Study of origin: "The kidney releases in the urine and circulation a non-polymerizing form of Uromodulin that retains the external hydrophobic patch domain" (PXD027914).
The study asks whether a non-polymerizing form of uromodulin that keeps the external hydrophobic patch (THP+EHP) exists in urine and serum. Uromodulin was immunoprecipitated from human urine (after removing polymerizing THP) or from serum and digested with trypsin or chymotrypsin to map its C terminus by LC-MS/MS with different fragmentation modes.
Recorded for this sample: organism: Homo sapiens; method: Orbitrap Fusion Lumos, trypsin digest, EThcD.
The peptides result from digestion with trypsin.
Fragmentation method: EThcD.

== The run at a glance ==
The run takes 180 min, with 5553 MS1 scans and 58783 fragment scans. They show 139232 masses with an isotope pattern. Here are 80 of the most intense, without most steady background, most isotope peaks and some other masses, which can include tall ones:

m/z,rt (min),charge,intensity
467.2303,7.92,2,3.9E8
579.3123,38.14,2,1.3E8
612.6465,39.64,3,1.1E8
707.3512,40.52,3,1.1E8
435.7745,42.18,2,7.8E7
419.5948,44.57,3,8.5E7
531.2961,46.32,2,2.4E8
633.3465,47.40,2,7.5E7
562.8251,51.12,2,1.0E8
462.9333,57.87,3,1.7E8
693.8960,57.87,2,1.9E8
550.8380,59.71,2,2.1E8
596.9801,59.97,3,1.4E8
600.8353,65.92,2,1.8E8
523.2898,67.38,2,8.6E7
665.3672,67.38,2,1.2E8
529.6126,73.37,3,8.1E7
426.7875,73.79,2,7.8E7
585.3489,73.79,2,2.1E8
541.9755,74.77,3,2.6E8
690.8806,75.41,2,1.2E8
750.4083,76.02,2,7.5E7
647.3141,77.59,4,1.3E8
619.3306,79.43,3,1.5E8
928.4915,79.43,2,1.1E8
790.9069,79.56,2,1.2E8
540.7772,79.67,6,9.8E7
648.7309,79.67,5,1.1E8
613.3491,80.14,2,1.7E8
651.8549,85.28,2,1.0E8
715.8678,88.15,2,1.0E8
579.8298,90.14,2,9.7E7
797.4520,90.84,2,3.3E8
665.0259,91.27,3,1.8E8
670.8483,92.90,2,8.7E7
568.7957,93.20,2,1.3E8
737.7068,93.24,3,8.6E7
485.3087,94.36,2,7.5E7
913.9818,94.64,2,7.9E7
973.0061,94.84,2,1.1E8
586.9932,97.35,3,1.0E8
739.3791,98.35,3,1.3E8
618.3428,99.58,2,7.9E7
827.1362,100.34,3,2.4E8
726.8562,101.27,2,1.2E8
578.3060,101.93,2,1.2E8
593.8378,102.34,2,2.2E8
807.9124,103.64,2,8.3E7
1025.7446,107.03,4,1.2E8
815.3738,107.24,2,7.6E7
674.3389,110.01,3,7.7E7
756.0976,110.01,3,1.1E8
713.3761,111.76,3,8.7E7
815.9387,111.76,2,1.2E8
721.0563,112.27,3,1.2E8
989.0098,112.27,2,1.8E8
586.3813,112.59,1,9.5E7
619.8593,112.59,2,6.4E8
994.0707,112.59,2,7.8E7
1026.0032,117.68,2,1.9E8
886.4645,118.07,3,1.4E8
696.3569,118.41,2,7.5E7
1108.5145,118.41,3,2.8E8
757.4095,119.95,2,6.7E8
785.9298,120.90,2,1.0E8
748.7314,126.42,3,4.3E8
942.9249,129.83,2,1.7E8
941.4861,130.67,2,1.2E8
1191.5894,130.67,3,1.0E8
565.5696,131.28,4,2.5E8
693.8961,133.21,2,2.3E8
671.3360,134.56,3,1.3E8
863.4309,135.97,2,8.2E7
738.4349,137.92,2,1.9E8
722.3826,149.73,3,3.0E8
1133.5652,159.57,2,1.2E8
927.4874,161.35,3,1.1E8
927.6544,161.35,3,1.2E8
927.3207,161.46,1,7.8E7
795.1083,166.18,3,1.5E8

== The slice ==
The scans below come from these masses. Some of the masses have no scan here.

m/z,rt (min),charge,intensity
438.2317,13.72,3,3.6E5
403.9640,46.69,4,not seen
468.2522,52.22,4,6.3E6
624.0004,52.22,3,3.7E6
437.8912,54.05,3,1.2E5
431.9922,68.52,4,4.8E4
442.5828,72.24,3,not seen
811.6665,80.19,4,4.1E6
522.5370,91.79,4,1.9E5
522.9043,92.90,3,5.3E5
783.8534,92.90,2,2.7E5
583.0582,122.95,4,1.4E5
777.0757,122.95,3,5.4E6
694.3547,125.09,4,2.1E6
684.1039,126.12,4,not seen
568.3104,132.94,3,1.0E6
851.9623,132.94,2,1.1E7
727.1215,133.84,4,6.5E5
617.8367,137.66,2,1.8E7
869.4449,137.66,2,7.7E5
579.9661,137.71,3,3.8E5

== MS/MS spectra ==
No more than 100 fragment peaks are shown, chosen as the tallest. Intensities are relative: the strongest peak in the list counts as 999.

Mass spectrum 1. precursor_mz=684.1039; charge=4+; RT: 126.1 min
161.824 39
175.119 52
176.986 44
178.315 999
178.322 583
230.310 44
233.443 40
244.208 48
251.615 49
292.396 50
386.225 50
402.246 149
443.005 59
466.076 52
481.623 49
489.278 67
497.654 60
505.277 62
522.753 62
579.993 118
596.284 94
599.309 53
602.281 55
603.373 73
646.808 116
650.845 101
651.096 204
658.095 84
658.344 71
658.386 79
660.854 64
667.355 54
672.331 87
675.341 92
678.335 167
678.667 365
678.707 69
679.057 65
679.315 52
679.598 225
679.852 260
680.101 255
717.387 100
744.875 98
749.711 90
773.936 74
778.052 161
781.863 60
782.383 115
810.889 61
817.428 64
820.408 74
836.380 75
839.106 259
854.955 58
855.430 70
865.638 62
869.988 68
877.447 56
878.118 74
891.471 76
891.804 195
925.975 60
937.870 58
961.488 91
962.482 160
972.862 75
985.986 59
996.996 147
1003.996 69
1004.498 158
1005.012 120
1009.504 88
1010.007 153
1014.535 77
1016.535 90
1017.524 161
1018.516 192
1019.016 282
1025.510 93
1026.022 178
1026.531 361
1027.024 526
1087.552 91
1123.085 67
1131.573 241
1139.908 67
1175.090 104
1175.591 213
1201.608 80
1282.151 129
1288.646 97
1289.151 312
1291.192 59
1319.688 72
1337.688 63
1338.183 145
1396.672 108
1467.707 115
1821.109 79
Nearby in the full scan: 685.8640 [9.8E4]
Candidates, best first: {"SDLLDRYPLTAGTYHELLDASGAVR": 0.99}
What each peak is:
- precursor-NH3(4+), 679.852
- z23(3+), 839.106
- precursor-NH3(4+) M+1, 680.101
- c20(2+), 1131.573
- precursor-H2O(4+), 679.598
- c21(2+) M+1, 1175.591
- b21(3+), 778.052
- y19(2+), 1017.524
- z19(2+) M+1, 1010.007
- y4, 402.246
- c21(2+), 1175.090
- c6, 717.387
- y14(2+), 744.875
- c24(2+), 1288.646
- y7, 675.341
- b19(2+), 1087.552
- z19(2+), 1009.504
- z22(2+), 1201.608
- z10, 1014.535
- c12, 1319.688
- y5, 489.278
- z24(3+), 877.447
- y1, 175.119
- z4, 386.225

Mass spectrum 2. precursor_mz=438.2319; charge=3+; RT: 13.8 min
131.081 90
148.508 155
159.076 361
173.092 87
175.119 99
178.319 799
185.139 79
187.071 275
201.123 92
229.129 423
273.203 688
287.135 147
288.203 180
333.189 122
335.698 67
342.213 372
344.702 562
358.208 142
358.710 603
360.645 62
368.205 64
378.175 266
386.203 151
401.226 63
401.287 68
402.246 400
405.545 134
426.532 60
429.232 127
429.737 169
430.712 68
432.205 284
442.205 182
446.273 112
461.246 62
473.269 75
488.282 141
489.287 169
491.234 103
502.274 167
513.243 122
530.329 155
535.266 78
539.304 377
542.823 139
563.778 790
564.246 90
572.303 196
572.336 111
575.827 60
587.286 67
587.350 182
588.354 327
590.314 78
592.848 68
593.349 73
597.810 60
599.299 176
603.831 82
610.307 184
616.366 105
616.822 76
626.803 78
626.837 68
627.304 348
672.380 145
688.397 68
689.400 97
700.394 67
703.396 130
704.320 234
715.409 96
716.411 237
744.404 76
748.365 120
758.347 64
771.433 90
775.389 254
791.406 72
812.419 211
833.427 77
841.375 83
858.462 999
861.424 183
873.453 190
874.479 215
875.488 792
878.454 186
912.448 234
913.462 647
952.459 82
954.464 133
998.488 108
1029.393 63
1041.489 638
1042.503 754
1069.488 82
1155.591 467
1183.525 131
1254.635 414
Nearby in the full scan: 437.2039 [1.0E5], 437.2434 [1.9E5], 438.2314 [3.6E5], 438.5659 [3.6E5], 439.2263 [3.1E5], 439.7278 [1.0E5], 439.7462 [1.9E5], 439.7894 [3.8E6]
Candidates, best first: {"VREHLC(cam)TELR": 0.99}
What each peak is:
- c8, 1042.503
- c2, 273.203
- c7, 913.462
- z8, 1041.489
- c9, 1155.591
- c3, 402.246
- c4, 539.304
- z6, 775.389
- z7, 912.448
- c6, 812.419
- y2, 288.203
- z9(2+), 599.299
- z4, 502.274
- b8(2+), 513.243
- y1, 175.119
- y6, 791.406
- z3, 401.226

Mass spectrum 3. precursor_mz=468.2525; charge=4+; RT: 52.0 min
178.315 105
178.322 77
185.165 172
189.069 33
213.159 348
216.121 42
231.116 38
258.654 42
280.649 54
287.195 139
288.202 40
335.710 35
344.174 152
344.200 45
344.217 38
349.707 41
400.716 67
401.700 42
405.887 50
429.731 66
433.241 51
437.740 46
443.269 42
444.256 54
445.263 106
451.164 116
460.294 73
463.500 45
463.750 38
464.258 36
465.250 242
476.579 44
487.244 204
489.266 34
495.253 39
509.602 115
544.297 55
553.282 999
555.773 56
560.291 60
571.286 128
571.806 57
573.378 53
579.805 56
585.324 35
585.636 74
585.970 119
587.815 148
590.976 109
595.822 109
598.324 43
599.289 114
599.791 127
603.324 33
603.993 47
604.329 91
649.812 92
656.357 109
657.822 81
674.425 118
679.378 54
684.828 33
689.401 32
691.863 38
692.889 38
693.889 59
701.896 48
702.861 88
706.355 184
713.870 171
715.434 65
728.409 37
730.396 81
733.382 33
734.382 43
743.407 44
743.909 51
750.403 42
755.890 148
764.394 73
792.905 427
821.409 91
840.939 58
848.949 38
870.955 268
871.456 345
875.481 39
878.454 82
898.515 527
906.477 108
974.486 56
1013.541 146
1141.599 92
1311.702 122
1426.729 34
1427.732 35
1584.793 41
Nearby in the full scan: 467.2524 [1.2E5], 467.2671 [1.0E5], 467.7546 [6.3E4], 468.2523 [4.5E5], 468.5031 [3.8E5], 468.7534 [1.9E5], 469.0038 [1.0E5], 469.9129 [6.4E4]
Candidates, best first: {"VLMVLTSHDQLGDTGRK": 0.99}
What each peak is:
- y15(3+), 553.282
- c8, 898.515
- c15(2+), 792.905
- b2, 213.159
- c16(2+) M+1, 871.456
- c16(2+), 870.955
- z9(2+), 487.244
- z13(2+), 706.355
- a2, 185.165
- c13(2+), 713.870
- c9, 1013.541
- z2, 287.195
- z11(2+) M+1, 599.791
- c12, 1311.702
- z16(3+) M+1, 585.970
- c6, 674.425
- y14(3+), 509.602
- z11(2+), 599.289
- c12(2+), 656.357
- y16(3+), 590.976
- z4, 445.263
- z12(2+), 649.812
- c10, 1141.599
- z15(2+), 821.409
- z7, 730.396
- y12(2+), 657.822
- z16(3+), 585.636
- c14(2+), 764.394
- c4, 460.294
- z8(2+), 429.731
- z5, 560.291
- z10(2+), 555.773
- z9+H, 974.486
- y4-NH3, 444.256
- z5(2+), 280.649
- c5, 573.378
- y8(2+), 437.740
- b3, 344.200
- y13(3+), 476.579
- b4, 443.269
- c15, 1584.793
- z2+H, 288.202
- y9(2+), 495.253
- MV internal, 231.116
- z3, 344.217
- precursor-H2O(4+), 463.750
- y7-H2O, 728.409
- y13, 1427.732
- c13, 1426.729

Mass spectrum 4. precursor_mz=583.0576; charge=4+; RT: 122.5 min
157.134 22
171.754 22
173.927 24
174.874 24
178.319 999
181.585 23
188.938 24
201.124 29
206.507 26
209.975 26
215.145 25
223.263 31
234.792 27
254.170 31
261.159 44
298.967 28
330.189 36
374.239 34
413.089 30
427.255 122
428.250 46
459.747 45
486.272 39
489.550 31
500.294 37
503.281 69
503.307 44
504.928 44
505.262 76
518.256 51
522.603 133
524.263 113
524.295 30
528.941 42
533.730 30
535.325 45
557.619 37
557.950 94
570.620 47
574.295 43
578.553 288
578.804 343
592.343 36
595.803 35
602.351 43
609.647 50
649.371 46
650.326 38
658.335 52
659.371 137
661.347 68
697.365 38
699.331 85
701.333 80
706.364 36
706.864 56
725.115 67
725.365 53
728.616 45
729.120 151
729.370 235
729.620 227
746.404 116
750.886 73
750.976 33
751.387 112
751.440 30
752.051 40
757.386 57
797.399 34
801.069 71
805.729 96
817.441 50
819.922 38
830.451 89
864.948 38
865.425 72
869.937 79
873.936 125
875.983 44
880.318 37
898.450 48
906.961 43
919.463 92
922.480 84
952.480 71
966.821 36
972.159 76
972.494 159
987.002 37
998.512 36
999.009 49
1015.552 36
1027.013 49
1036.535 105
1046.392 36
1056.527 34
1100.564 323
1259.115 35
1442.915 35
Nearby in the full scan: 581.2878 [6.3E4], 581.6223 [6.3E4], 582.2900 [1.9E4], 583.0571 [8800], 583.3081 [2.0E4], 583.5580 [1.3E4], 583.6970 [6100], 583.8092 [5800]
Candidates, best first: {"LFGSIGTHDIADALTASGVEVQK": 0.99}
What each peak is:
- precursor-NH3(4+), 578.804
- c22(2+), 1100.564
- precursor-H2O(4+), 578.553
- y7-NH3, 729.370
- y6, 659.371
- y7, 746.404
- z15(2+) M+1, 751.387
- c21(2+), 1036.535
- c8, 830.451
- c19(2+), 922.480
- z17(2+), 869.937
- z15(2+), 750.886
- y4, 503.281
- b14(2+) M+1, 706.864
- c13(2+), 658.335
- y8, 817.441
- z20(2+) M+1, 999.009
- z21(2+), 1027.013
- z18(2+), 898.450
- c5, 535.325
- y9(2+), 459.747
- b2, 261.159
- y5, 602.351
- b14-H2O(2+), 697.365
- c20(2+), 987.002
- y6(2+), 330.189
- z10, 1015.552
- z20(2+), 998.512
- c6, 592.343
- b14(2+), 706.364
- y3, 374.239

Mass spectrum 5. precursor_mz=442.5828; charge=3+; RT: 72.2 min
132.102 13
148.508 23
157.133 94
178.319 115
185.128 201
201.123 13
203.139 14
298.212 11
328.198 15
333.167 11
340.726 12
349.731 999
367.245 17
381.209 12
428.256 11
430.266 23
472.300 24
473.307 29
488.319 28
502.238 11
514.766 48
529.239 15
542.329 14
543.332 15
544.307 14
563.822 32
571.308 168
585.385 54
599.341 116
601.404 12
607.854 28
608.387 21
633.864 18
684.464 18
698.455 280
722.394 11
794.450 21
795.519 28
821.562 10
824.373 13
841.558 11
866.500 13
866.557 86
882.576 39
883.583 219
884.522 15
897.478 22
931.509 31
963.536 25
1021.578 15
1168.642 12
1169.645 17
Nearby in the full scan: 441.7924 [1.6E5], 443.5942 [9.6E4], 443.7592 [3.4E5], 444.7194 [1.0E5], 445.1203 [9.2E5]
Candidates, best first: {"ALIDNQVIHFR": 0.99}
What each peak is:
- b2, 185.128
- y9(2+), 571.308
- a2, 157.133
- y8(2+), 514.766
- c4, 430.266
- z7, 897.478
- c10 M+1, 1169.645
- c8, 884.522
- c9, 1021.578
- c5, 544.307
- c10, 1168.642
- y9(3+), 381.209
- b3, 298.212

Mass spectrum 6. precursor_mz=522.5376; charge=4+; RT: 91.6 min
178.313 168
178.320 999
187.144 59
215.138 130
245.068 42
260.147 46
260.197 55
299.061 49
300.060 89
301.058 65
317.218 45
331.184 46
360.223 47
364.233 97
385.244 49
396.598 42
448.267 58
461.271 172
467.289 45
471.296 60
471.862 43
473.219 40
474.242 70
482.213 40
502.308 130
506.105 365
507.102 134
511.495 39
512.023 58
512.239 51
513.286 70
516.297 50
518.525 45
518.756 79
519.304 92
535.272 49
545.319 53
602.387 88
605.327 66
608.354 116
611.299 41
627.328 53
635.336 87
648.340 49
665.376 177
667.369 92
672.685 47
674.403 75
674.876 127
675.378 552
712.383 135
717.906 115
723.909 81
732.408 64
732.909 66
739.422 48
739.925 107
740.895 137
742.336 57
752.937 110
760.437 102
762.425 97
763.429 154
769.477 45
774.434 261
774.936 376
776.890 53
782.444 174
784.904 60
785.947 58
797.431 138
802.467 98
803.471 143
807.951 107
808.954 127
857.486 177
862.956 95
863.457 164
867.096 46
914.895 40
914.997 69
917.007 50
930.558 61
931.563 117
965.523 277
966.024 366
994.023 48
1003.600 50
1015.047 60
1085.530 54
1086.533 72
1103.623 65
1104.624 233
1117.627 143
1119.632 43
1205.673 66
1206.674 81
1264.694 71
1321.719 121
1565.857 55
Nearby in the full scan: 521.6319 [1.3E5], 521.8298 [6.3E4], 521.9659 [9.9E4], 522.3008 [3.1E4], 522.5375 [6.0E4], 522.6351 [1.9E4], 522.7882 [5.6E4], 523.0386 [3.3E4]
Candidates, best first: {"KAFFPGKLPFPVMHVDTR": 0.99}
What each peak is:
- c17(2+) M+1, 966.024
- c17(2+), 965.523
- c15(2+), 857.486
- c6, 665.376
- z15(2+) M+1, 863.457
- y14(2+), 797.431
- z13(2+), 740.895
- z12(2+), 712.383
- c9(2+), 502.308
- c5, 608.354
- c14(2+), 807.951
- c3, 364.233
- z15(2+), 862.956
- z9+H, 1086.533
- z4, 474.242
- c16(2+), 914.997
- z6, 742.336
- z9, 1085.530
- c9, 1003.600
- c13(2+), 739.422
- z2, 260.147
- z5, 611.299

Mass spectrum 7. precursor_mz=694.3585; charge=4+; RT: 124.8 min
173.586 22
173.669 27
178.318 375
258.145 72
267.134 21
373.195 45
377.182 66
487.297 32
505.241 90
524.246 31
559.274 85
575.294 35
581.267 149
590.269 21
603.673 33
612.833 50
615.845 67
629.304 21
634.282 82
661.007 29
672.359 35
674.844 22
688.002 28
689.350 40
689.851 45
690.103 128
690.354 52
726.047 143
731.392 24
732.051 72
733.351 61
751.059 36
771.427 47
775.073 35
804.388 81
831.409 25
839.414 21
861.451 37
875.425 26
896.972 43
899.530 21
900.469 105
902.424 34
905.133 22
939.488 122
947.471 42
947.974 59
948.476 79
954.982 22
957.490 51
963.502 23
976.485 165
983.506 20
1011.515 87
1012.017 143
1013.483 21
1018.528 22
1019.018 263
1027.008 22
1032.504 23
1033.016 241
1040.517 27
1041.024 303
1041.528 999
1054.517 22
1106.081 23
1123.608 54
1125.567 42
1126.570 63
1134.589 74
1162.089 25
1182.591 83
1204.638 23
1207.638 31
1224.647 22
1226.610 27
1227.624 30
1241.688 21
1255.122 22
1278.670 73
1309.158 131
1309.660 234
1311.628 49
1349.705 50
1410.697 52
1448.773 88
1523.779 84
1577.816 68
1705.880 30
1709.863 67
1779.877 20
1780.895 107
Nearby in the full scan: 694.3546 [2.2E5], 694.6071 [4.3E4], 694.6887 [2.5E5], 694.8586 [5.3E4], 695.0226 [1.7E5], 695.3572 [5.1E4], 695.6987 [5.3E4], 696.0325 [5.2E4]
Candidates, best first: {"HIGEAVVTDDYPKEILQATLGADYR": 0.99}
What each peak is:
- b19(2+), 1041.024
- c24(2+) M+1, 1309.660
- z17(2+), 976.485
- y5, 581.267
- c24(2+), 1309.158
- precursor-NH3(4+), 690.103
- c9, 939.488
- b16, 1780.895
- c21(2+), 1134.589
- b20(3+), 732.051
- y18(3+), 690.354
- y12, 1349.705
- precursor-H2O(4+), 689.851
- y20-NH3(2+), 1125.567
- z15(2+), 861.451
- b21(3+), 751.059
- y4, 524.246
- c23(2+), 1227.624
- z13(2+), 731.392
- b19-NH3(2+), 1032.504
- c20(2+), 1106.081
- z11, 1204.638
- c17(2+), 963.502
- b17(2+), 954.982
- z18(2+), 1027.008
- c10, 1054.517

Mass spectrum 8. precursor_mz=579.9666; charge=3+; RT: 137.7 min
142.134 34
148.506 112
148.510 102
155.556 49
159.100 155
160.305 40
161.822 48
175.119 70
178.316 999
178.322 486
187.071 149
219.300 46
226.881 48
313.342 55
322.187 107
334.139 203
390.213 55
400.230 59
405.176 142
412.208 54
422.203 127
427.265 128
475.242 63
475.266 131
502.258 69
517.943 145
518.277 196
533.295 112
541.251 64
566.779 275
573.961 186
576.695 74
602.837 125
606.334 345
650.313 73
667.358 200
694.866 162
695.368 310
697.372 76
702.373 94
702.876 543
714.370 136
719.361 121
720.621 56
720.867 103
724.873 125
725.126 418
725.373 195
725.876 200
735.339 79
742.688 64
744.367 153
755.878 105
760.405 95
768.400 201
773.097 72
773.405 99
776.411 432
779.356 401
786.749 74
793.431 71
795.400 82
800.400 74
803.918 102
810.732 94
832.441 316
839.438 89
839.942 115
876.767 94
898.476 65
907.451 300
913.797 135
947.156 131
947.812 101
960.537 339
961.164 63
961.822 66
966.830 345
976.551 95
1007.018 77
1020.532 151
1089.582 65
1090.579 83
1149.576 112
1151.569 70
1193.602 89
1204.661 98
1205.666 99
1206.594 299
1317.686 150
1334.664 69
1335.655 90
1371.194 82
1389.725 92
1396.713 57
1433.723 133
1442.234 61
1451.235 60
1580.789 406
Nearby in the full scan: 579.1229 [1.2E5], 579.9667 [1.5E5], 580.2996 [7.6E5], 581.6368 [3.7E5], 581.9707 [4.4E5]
Candidates, best first: {"DAFAEVEKLEGQVFR": 0.99}
What each peak is:
- y12(2+), 702.876
- y13(2+), 776.411
- c14, 1580.789
- c7, 779.356
- y5, 606.334
- z8, 960.537
- z7, 832.441
- c8, 907.451
- c11, 1206.594
- b10(2+), 566.779
- b3, 334.139
- z13(2+), 768.400
- y11(2+), 667.358
- y13(3+) M+1, 518.277
- precursor-H2O(3+), 573.961
- z12(2+), 694.866
- z1, 159.100
- c9, 1020.532
- z11, 1317.686
- b2, 187.071
- y13(3+), 517.943
- b4, 405.176
- c13, 1433.723
- c4, 422.203
- y10(2+), 602.837
- z6, 719.361
- c10, 1149.576
- z4, 533.295
- y2, 322.187
- z14(2+), 803.918
- y10 M+1, 1205.666
- y10, 1204.661
- y8, 976.551
- z9 M+1, 1090.579
- c6, 650.313
- y1, 175.119
- c12, 1334.664
- b9(2+), 502.258
- z9, 1089.582

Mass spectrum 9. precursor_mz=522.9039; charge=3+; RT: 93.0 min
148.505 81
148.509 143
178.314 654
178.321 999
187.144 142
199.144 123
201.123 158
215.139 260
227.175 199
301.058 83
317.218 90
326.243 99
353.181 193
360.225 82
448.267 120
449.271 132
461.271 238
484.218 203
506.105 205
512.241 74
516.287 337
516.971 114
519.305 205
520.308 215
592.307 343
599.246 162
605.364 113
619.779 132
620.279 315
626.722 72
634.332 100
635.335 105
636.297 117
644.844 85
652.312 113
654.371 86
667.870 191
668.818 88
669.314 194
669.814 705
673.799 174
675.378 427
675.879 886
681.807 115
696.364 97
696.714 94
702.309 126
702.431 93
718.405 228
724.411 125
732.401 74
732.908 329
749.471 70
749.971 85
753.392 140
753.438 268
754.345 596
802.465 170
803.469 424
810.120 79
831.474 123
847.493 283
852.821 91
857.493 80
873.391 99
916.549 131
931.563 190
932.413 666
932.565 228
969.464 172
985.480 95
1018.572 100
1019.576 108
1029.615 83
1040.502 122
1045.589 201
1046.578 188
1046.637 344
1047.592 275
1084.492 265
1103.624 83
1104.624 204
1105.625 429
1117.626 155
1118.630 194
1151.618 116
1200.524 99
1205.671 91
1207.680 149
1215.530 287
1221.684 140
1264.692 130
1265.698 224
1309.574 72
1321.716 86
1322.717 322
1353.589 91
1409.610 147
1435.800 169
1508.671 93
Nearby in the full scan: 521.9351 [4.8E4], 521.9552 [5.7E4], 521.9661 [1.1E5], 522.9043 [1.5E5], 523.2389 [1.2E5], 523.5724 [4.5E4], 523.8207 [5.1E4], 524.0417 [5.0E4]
Candidates, best first: {"FGFDDSVFDPAHGR": 0.90}
What each peak is:
- c8, 932.413
- y11, 1215.530
- z10, 1084.492
- c4, 484.218
- z3, 353.181
- z12(2+), 673.799
- z9, 969.464
- c5, 599.246
- c13, 1409.610
- z13(2+), 702.309
- z6, 636.297
- y12(2+), 681.807
- y6, 652.312
- z11+H, 1200.524
- y9, 985.480

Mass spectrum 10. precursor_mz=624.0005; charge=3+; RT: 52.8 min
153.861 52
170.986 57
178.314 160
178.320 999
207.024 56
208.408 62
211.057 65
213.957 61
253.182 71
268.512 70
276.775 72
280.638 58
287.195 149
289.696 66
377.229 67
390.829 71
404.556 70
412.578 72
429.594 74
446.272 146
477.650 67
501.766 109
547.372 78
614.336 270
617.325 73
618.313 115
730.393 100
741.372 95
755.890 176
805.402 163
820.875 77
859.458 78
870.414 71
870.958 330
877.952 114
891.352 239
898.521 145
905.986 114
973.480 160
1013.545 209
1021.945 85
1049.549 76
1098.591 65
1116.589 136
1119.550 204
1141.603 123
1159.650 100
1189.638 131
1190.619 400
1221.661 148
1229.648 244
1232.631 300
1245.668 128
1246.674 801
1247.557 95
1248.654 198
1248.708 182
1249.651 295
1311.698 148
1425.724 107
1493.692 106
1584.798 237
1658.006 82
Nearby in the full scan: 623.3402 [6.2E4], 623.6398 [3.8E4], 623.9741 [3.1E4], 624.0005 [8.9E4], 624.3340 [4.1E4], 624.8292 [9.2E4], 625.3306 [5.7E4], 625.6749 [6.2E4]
Same neutral mass as scan 3, at another charge. Recurring here: that scan's c8, c9, c10, c12, c15, c16(2+), z2 and z7.
Candidates, best first: {"VLMVLTSHDQLGDTGRK": 0.99}
What each peak is:
- c16(2+), 870.958
- c15, 1584.798
- c9, 1013.545
- b14(2+), 755.890
- z9, 973.480
- z2, 287.195
- c12, 1311.698
- z4+H, 446.272
- c8, 898.521
- c10, 1141.603
- precursor-NH3(3+), 618.313
- z16(2+), 877.952
- c13-H, 1425.724
- z7, 730.393
- z8+H, 859.458

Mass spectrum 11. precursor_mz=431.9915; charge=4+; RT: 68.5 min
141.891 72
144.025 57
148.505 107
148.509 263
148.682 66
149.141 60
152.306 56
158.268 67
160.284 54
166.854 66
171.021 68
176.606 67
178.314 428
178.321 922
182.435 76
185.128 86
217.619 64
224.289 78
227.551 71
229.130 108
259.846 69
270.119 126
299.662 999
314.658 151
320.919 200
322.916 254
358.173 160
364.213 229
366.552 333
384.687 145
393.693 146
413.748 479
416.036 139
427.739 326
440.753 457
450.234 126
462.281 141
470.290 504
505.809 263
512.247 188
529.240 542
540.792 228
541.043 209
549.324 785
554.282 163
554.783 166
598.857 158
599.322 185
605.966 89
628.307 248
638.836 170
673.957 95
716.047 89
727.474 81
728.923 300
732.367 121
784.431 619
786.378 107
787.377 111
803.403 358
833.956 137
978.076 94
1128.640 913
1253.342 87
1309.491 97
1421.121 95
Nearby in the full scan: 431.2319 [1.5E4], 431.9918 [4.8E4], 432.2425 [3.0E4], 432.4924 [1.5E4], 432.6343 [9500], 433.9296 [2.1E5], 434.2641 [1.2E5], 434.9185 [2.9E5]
Candidates, best first: {"HDLYVSALVIRPGER": 0.99}
What each peak is:
- z5(2+), 299.662
- c10, 1128.640
- y10(2+), 549.324
- c14(2+), 784.431
- b4, 529.240
- y8(2+), 470.290
- y7(2+), 413.748
- c7, 803.403
- y10(3+), 366.552
- precursor-NH3(4+), 427.739
- z13(2+), 728.923
- y9(2+), 505.809
- b5, 628.307
- y6(2+), 364.213
- z5+H, 599.322
- b6(2+), 358.173
- y11(2+), 598.857
- b5(2+), 314.658
- b7(2+), 393.693
- b7-H2O(2+), 384.687
- z8(2+), 462.281
- b8(2+), 450.234
- c2, 270.119
- c6, 732.367
- b7, 786.378
- AL internal, 185.128

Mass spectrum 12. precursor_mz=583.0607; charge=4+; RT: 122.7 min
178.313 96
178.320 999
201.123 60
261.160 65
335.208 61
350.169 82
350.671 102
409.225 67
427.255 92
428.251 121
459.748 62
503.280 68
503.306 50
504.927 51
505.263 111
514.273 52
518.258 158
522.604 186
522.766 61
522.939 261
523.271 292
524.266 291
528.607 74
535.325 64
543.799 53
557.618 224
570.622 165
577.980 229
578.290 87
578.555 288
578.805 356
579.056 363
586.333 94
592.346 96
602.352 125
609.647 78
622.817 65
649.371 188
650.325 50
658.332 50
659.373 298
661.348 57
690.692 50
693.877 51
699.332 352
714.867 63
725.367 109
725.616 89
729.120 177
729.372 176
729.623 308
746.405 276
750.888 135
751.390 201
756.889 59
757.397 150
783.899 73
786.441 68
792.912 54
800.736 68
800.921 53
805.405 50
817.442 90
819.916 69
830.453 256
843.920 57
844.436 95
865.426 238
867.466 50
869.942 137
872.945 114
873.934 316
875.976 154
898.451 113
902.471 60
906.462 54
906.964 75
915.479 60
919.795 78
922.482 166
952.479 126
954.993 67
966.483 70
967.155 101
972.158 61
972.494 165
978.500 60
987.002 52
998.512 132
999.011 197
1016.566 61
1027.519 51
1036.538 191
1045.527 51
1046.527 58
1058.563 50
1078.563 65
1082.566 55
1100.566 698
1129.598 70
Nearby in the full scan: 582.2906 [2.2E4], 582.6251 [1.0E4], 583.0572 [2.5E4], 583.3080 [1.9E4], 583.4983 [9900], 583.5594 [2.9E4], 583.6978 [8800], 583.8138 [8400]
Same precursor as scan 4 and at about the same time. Recurring here: that scan's y6, y7, y8, y9(2+), z15(2+), z17(2+), z18(2+) and z20(2+).
Candidates, best first: {"LFGSIGTHDIADALTASGVEVQK": 0.90}
What each peak is:
- c22(2+), 1100.566
- precursor-NH3(4+) M+1, 579.056
- precursor-NH3(4+), 578.805
- y6, 659.373
- precursor-H2O(4+), 578.555
- y7, 746.405
- c8, 830.453
- z15(2+) M+1, 751.390
- z20(2+) M+1, 999.011
- c21(2+), 1036.538
- y7-NH3, 729.372
- c19(2+), 922.482
- z17(2+), 869.942
- z15(2+), 750.888
- z20(2+), 998.512
- y5, 602.352
- c18(2+), 872.945
- z18(2+), 898.451
- c6, 592.346
- c17(2+), 844.436
- z5, 586.333
- y8, 817.442
- y18(2+) M+1, 906.964
- c11, 1129.598
- y4, 503.280
- z19(2+), 954.993
- y8(2+), 409.225
- c12(2+), 622.817
- b2, 261.160
- c5, 535.325
- y9(2+), 459.748
- c3, 335.208
- z10+H, 1016.566
- z9, 902.471
- b15(2+), 756.889
- y18(2+), 906.462
- c16(2+), 800.921
- z11(2+), 543.799
- c20(2+), 987.002
- c13(2+), 658.332
- c10, 1058.563

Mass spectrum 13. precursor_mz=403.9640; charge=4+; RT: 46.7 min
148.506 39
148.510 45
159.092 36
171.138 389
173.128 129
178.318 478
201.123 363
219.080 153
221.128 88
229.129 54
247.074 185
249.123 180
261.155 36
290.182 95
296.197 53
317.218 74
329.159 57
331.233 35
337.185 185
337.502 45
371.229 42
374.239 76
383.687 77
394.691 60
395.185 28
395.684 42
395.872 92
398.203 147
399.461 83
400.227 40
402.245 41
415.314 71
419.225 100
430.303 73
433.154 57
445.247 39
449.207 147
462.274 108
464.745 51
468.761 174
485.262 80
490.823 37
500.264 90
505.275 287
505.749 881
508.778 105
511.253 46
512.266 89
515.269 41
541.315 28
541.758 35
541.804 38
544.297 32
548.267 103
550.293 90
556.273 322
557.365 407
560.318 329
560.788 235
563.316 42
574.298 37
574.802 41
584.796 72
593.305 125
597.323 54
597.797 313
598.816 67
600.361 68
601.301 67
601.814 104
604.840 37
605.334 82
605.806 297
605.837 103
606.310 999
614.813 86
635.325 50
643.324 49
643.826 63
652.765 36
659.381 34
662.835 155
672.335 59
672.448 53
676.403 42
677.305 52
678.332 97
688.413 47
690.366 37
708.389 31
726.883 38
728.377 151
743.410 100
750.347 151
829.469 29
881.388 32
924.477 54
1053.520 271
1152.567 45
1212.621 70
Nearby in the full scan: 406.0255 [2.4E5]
Candidates, best first: {"SGKEELFKYEGGLR": 0.99}
What each peak is:
- c8(2+), 468.761
- z11(2+), 662.835
- c13(2+), 728.377
- c5, 548.267
- c4, 419.225
- z6, 678.332
- c3, 290.182
- c9(2+), 550.293
- c10(2+), 614.813
- precursor-H2O(4+), 399.461
- y8(2+), 485.262
- c11(2+) M+1, 643.826
- y10-H2O(2+), 597.323
- c11(2+), 643.324
- y4, 402.245
- z5, 515.269
- z12(2+), 726.883
- y9(2+), 541.804

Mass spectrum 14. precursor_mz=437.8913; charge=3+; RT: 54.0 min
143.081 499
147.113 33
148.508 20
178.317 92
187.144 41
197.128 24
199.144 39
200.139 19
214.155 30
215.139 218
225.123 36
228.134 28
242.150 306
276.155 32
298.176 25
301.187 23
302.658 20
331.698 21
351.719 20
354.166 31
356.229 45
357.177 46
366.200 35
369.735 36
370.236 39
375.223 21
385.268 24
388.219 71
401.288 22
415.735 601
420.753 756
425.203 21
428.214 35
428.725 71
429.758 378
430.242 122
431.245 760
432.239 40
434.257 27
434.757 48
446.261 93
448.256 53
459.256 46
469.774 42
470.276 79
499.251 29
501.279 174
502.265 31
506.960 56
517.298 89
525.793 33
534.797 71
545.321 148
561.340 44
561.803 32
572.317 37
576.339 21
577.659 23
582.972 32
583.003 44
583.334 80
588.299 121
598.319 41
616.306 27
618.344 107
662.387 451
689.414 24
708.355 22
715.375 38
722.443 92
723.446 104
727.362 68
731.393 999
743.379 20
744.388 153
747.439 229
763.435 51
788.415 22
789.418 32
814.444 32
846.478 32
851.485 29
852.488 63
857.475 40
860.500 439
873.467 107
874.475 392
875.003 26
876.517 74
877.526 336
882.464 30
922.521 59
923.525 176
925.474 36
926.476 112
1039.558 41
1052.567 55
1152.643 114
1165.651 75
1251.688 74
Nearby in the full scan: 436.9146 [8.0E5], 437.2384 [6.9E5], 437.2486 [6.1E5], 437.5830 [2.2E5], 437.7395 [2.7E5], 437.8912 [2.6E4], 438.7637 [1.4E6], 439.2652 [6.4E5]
Candidates, best first: unidentified
Part of the spectrum fits: AAVDEGALK [z=2] - b2 143.081, y1 147.113, b3 242.150, b4 357.177, y5 517.298, b8 727.362, y7 731.393

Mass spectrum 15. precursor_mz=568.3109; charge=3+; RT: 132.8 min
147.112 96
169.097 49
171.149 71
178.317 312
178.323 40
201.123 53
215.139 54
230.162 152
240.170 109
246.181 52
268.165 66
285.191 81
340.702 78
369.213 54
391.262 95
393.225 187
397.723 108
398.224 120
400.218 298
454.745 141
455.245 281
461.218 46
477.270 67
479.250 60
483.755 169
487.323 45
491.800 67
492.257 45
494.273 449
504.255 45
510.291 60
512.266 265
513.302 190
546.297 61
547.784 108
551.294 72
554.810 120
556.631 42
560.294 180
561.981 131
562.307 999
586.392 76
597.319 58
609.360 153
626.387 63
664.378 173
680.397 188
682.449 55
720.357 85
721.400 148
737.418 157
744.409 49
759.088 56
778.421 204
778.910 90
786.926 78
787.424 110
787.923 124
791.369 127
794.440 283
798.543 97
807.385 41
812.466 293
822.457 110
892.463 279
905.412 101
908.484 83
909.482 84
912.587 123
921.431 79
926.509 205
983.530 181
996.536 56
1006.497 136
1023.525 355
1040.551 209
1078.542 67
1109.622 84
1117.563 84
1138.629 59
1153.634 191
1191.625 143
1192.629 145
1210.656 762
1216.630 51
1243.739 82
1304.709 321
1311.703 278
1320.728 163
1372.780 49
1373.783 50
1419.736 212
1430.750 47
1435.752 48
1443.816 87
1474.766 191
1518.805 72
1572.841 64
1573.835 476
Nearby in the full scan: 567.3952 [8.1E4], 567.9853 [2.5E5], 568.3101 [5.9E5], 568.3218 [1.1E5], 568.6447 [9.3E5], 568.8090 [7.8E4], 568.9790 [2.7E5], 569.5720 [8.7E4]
Candidates, best first: {"APVDLLWNGGIGTYVK": 0.99}
What each peak is:
- precursor-H2O(3+), 562.307
- c12, 1210.656
- c15, 1573.835
- z4, 494.273
- b10, 1023.525
- z12, 1304.709
- c4, 400.218
- c7, 812.466
- y8, 794.440
- z9, 892.463
- c13, 1311.703
- z13, 1419.736
- c10, 1040.551
- c8, 926.509
- z8, 778.421
- c11, 1153.634
- c14, 1474.766
- c5, 513.302
- y6, 680.397
- z3, 393.225
- c9, 983.530
- z6, 664.378
- y12, 1320.728
- y7, 737.418
- b6, 609.360
- z2, 230.162
- z7, 721.400
- z11+H, 1192.629
- z11, 1191.625
- y9(2+), 454.745
- b10-NH3, 1006.497
- a3, 240.170
- y10(2+), 547.784
- y8(2+), 397.723
- y1, 147.112
- b8, 909.482
- y9, 908.484
- c3, 285.191
- y6(2+), 340.702
- z5, 551.294
- z14, 1518.805
- z10, 1078.542
- b3, 268.165
- c6, 626.387
- y4, 510.291
- y7(2+), 369.213
- y2, 246.181
- b2, 169.097
- y13, 1435.752
Likely interfering peptide: LTALAVLVNSPFEAEK [z=3] - b2 215.139, b7 682.449, y6 720.357, y7 807.385, y8 921.431

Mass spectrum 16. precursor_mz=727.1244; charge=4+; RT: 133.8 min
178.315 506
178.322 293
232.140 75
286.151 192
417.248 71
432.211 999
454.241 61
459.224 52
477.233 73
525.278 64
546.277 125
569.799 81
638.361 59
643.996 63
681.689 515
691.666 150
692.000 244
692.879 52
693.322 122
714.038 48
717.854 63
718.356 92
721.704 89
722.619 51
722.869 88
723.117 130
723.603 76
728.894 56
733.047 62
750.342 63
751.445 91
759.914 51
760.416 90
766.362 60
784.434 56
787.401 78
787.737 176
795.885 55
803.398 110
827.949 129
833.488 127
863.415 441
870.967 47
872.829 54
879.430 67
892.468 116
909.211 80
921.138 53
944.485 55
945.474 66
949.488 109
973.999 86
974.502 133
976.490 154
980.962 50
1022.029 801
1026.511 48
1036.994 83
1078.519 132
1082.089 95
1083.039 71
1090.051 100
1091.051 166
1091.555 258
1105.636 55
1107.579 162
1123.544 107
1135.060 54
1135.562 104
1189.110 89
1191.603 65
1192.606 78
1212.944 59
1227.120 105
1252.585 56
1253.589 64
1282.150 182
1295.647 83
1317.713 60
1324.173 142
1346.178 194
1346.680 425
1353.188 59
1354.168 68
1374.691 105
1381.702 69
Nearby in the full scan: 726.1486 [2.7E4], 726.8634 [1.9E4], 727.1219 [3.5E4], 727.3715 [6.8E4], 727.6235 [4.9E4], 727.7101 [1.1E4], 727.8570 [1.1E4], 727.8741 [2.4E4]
Candidates, best first: {"EGIHALLVPSADPHLSEYLPGYWQGR": 0.99}
What each peak is:
- y7(2+), 432.211
- b19(2+), 1022.029
- b19(3+), 681.689
- y7, 863.415
- c24(2+) M+1, 1346.680
- y18(3+) M+1, 692.000
- c24(2+), 1346.178
- c23(2+), 1282.150
- b22(3+) M+1, 787.737
- c21(2+), 1107.579
- y8, 976.490
- y18(3+), 691.666
- c18(2+) M+1, 974.502
- z19(2+), 1078.519
- precursor-NH3(4+) M+1, 723.117
- c16(2+), 827.949
- b8, 833.488
- y4, 546.277
- z5, 693.322
- c17(2+), 892.468
- y13(2+), 803.398
- z9, 1123.544
- c25(2+), 1374.691
- z22(2+), 1227.120
- z20(2+) M+1, 1135.562
- c7, 751.445
- c22(2+), 1189.110
- precursor-NH3(4+), 722.869
- c18(2+), 973.999
- z23(2+), 1295.647
- y18(2+), 1036.994
- b22(3+), 787.401
- y2, 232.140
- b8(2+), 417.248
- z21(2+), 1191.603
- c5, 525.278
- z10+H, 1253.589
- b18(3+), 643.996
- z6, 750.342
- b21(3+), 733.047
- c4, 454.241
- y6, 766.362
- c13, 1317.713
- c6, 638.361
- c15(2+), 784.434
- z10, 1252.585
- c11, 1105.636
- z20(2+), 1135.060
- precursor-H2O(4+), 722.619
- b20(3+), 714.038

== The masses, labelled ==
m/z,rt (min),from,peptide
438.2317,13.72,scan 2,VREHLC(cam)TELR
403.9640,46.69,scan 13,SGKEELFKYEGGLR
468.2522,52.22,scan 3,VLMVLTSHDQLGDTGRK
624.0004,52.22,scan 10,VLMVLTSHDQLGDTGRK
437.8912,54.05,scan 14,not assigned
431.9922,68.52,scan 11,HDLYVSALVIRPGER
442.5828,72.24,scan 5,ALIDNQVIHFR
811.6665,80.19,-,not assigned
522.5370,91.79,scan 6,KAFFPGKLPFPVMHVDTR
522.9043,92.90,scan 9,FGFDDSVFDPAHGR
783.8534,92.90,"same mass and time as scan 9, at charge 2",FGFDDSVFDPAHGR
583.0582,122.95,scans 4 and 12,LFGSIGTHDIADALTASGVEVQK
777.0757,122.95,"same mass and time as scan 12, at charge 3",LFGSIGTHDIADALTASGVEVQK
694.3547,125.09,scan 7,HIGEAVVTDDYPKEILQATLGADYR
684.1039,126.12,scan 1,SDLLDRYPLTAGTYHELLDASGAVR
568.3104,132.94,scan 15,APVDLLWNGGIGTYVK
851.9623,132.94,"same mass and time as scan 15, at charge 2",APVDLLWNGGIGTYVK
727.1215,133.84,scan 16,EGIHALLVPSADPHLSEYLPGYWQGR
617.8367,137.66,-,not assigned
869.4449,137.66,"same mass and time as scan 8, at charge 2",DAFAEVEKLEGQVFR
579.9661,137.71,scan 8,DAFAEVEKLEGQVFR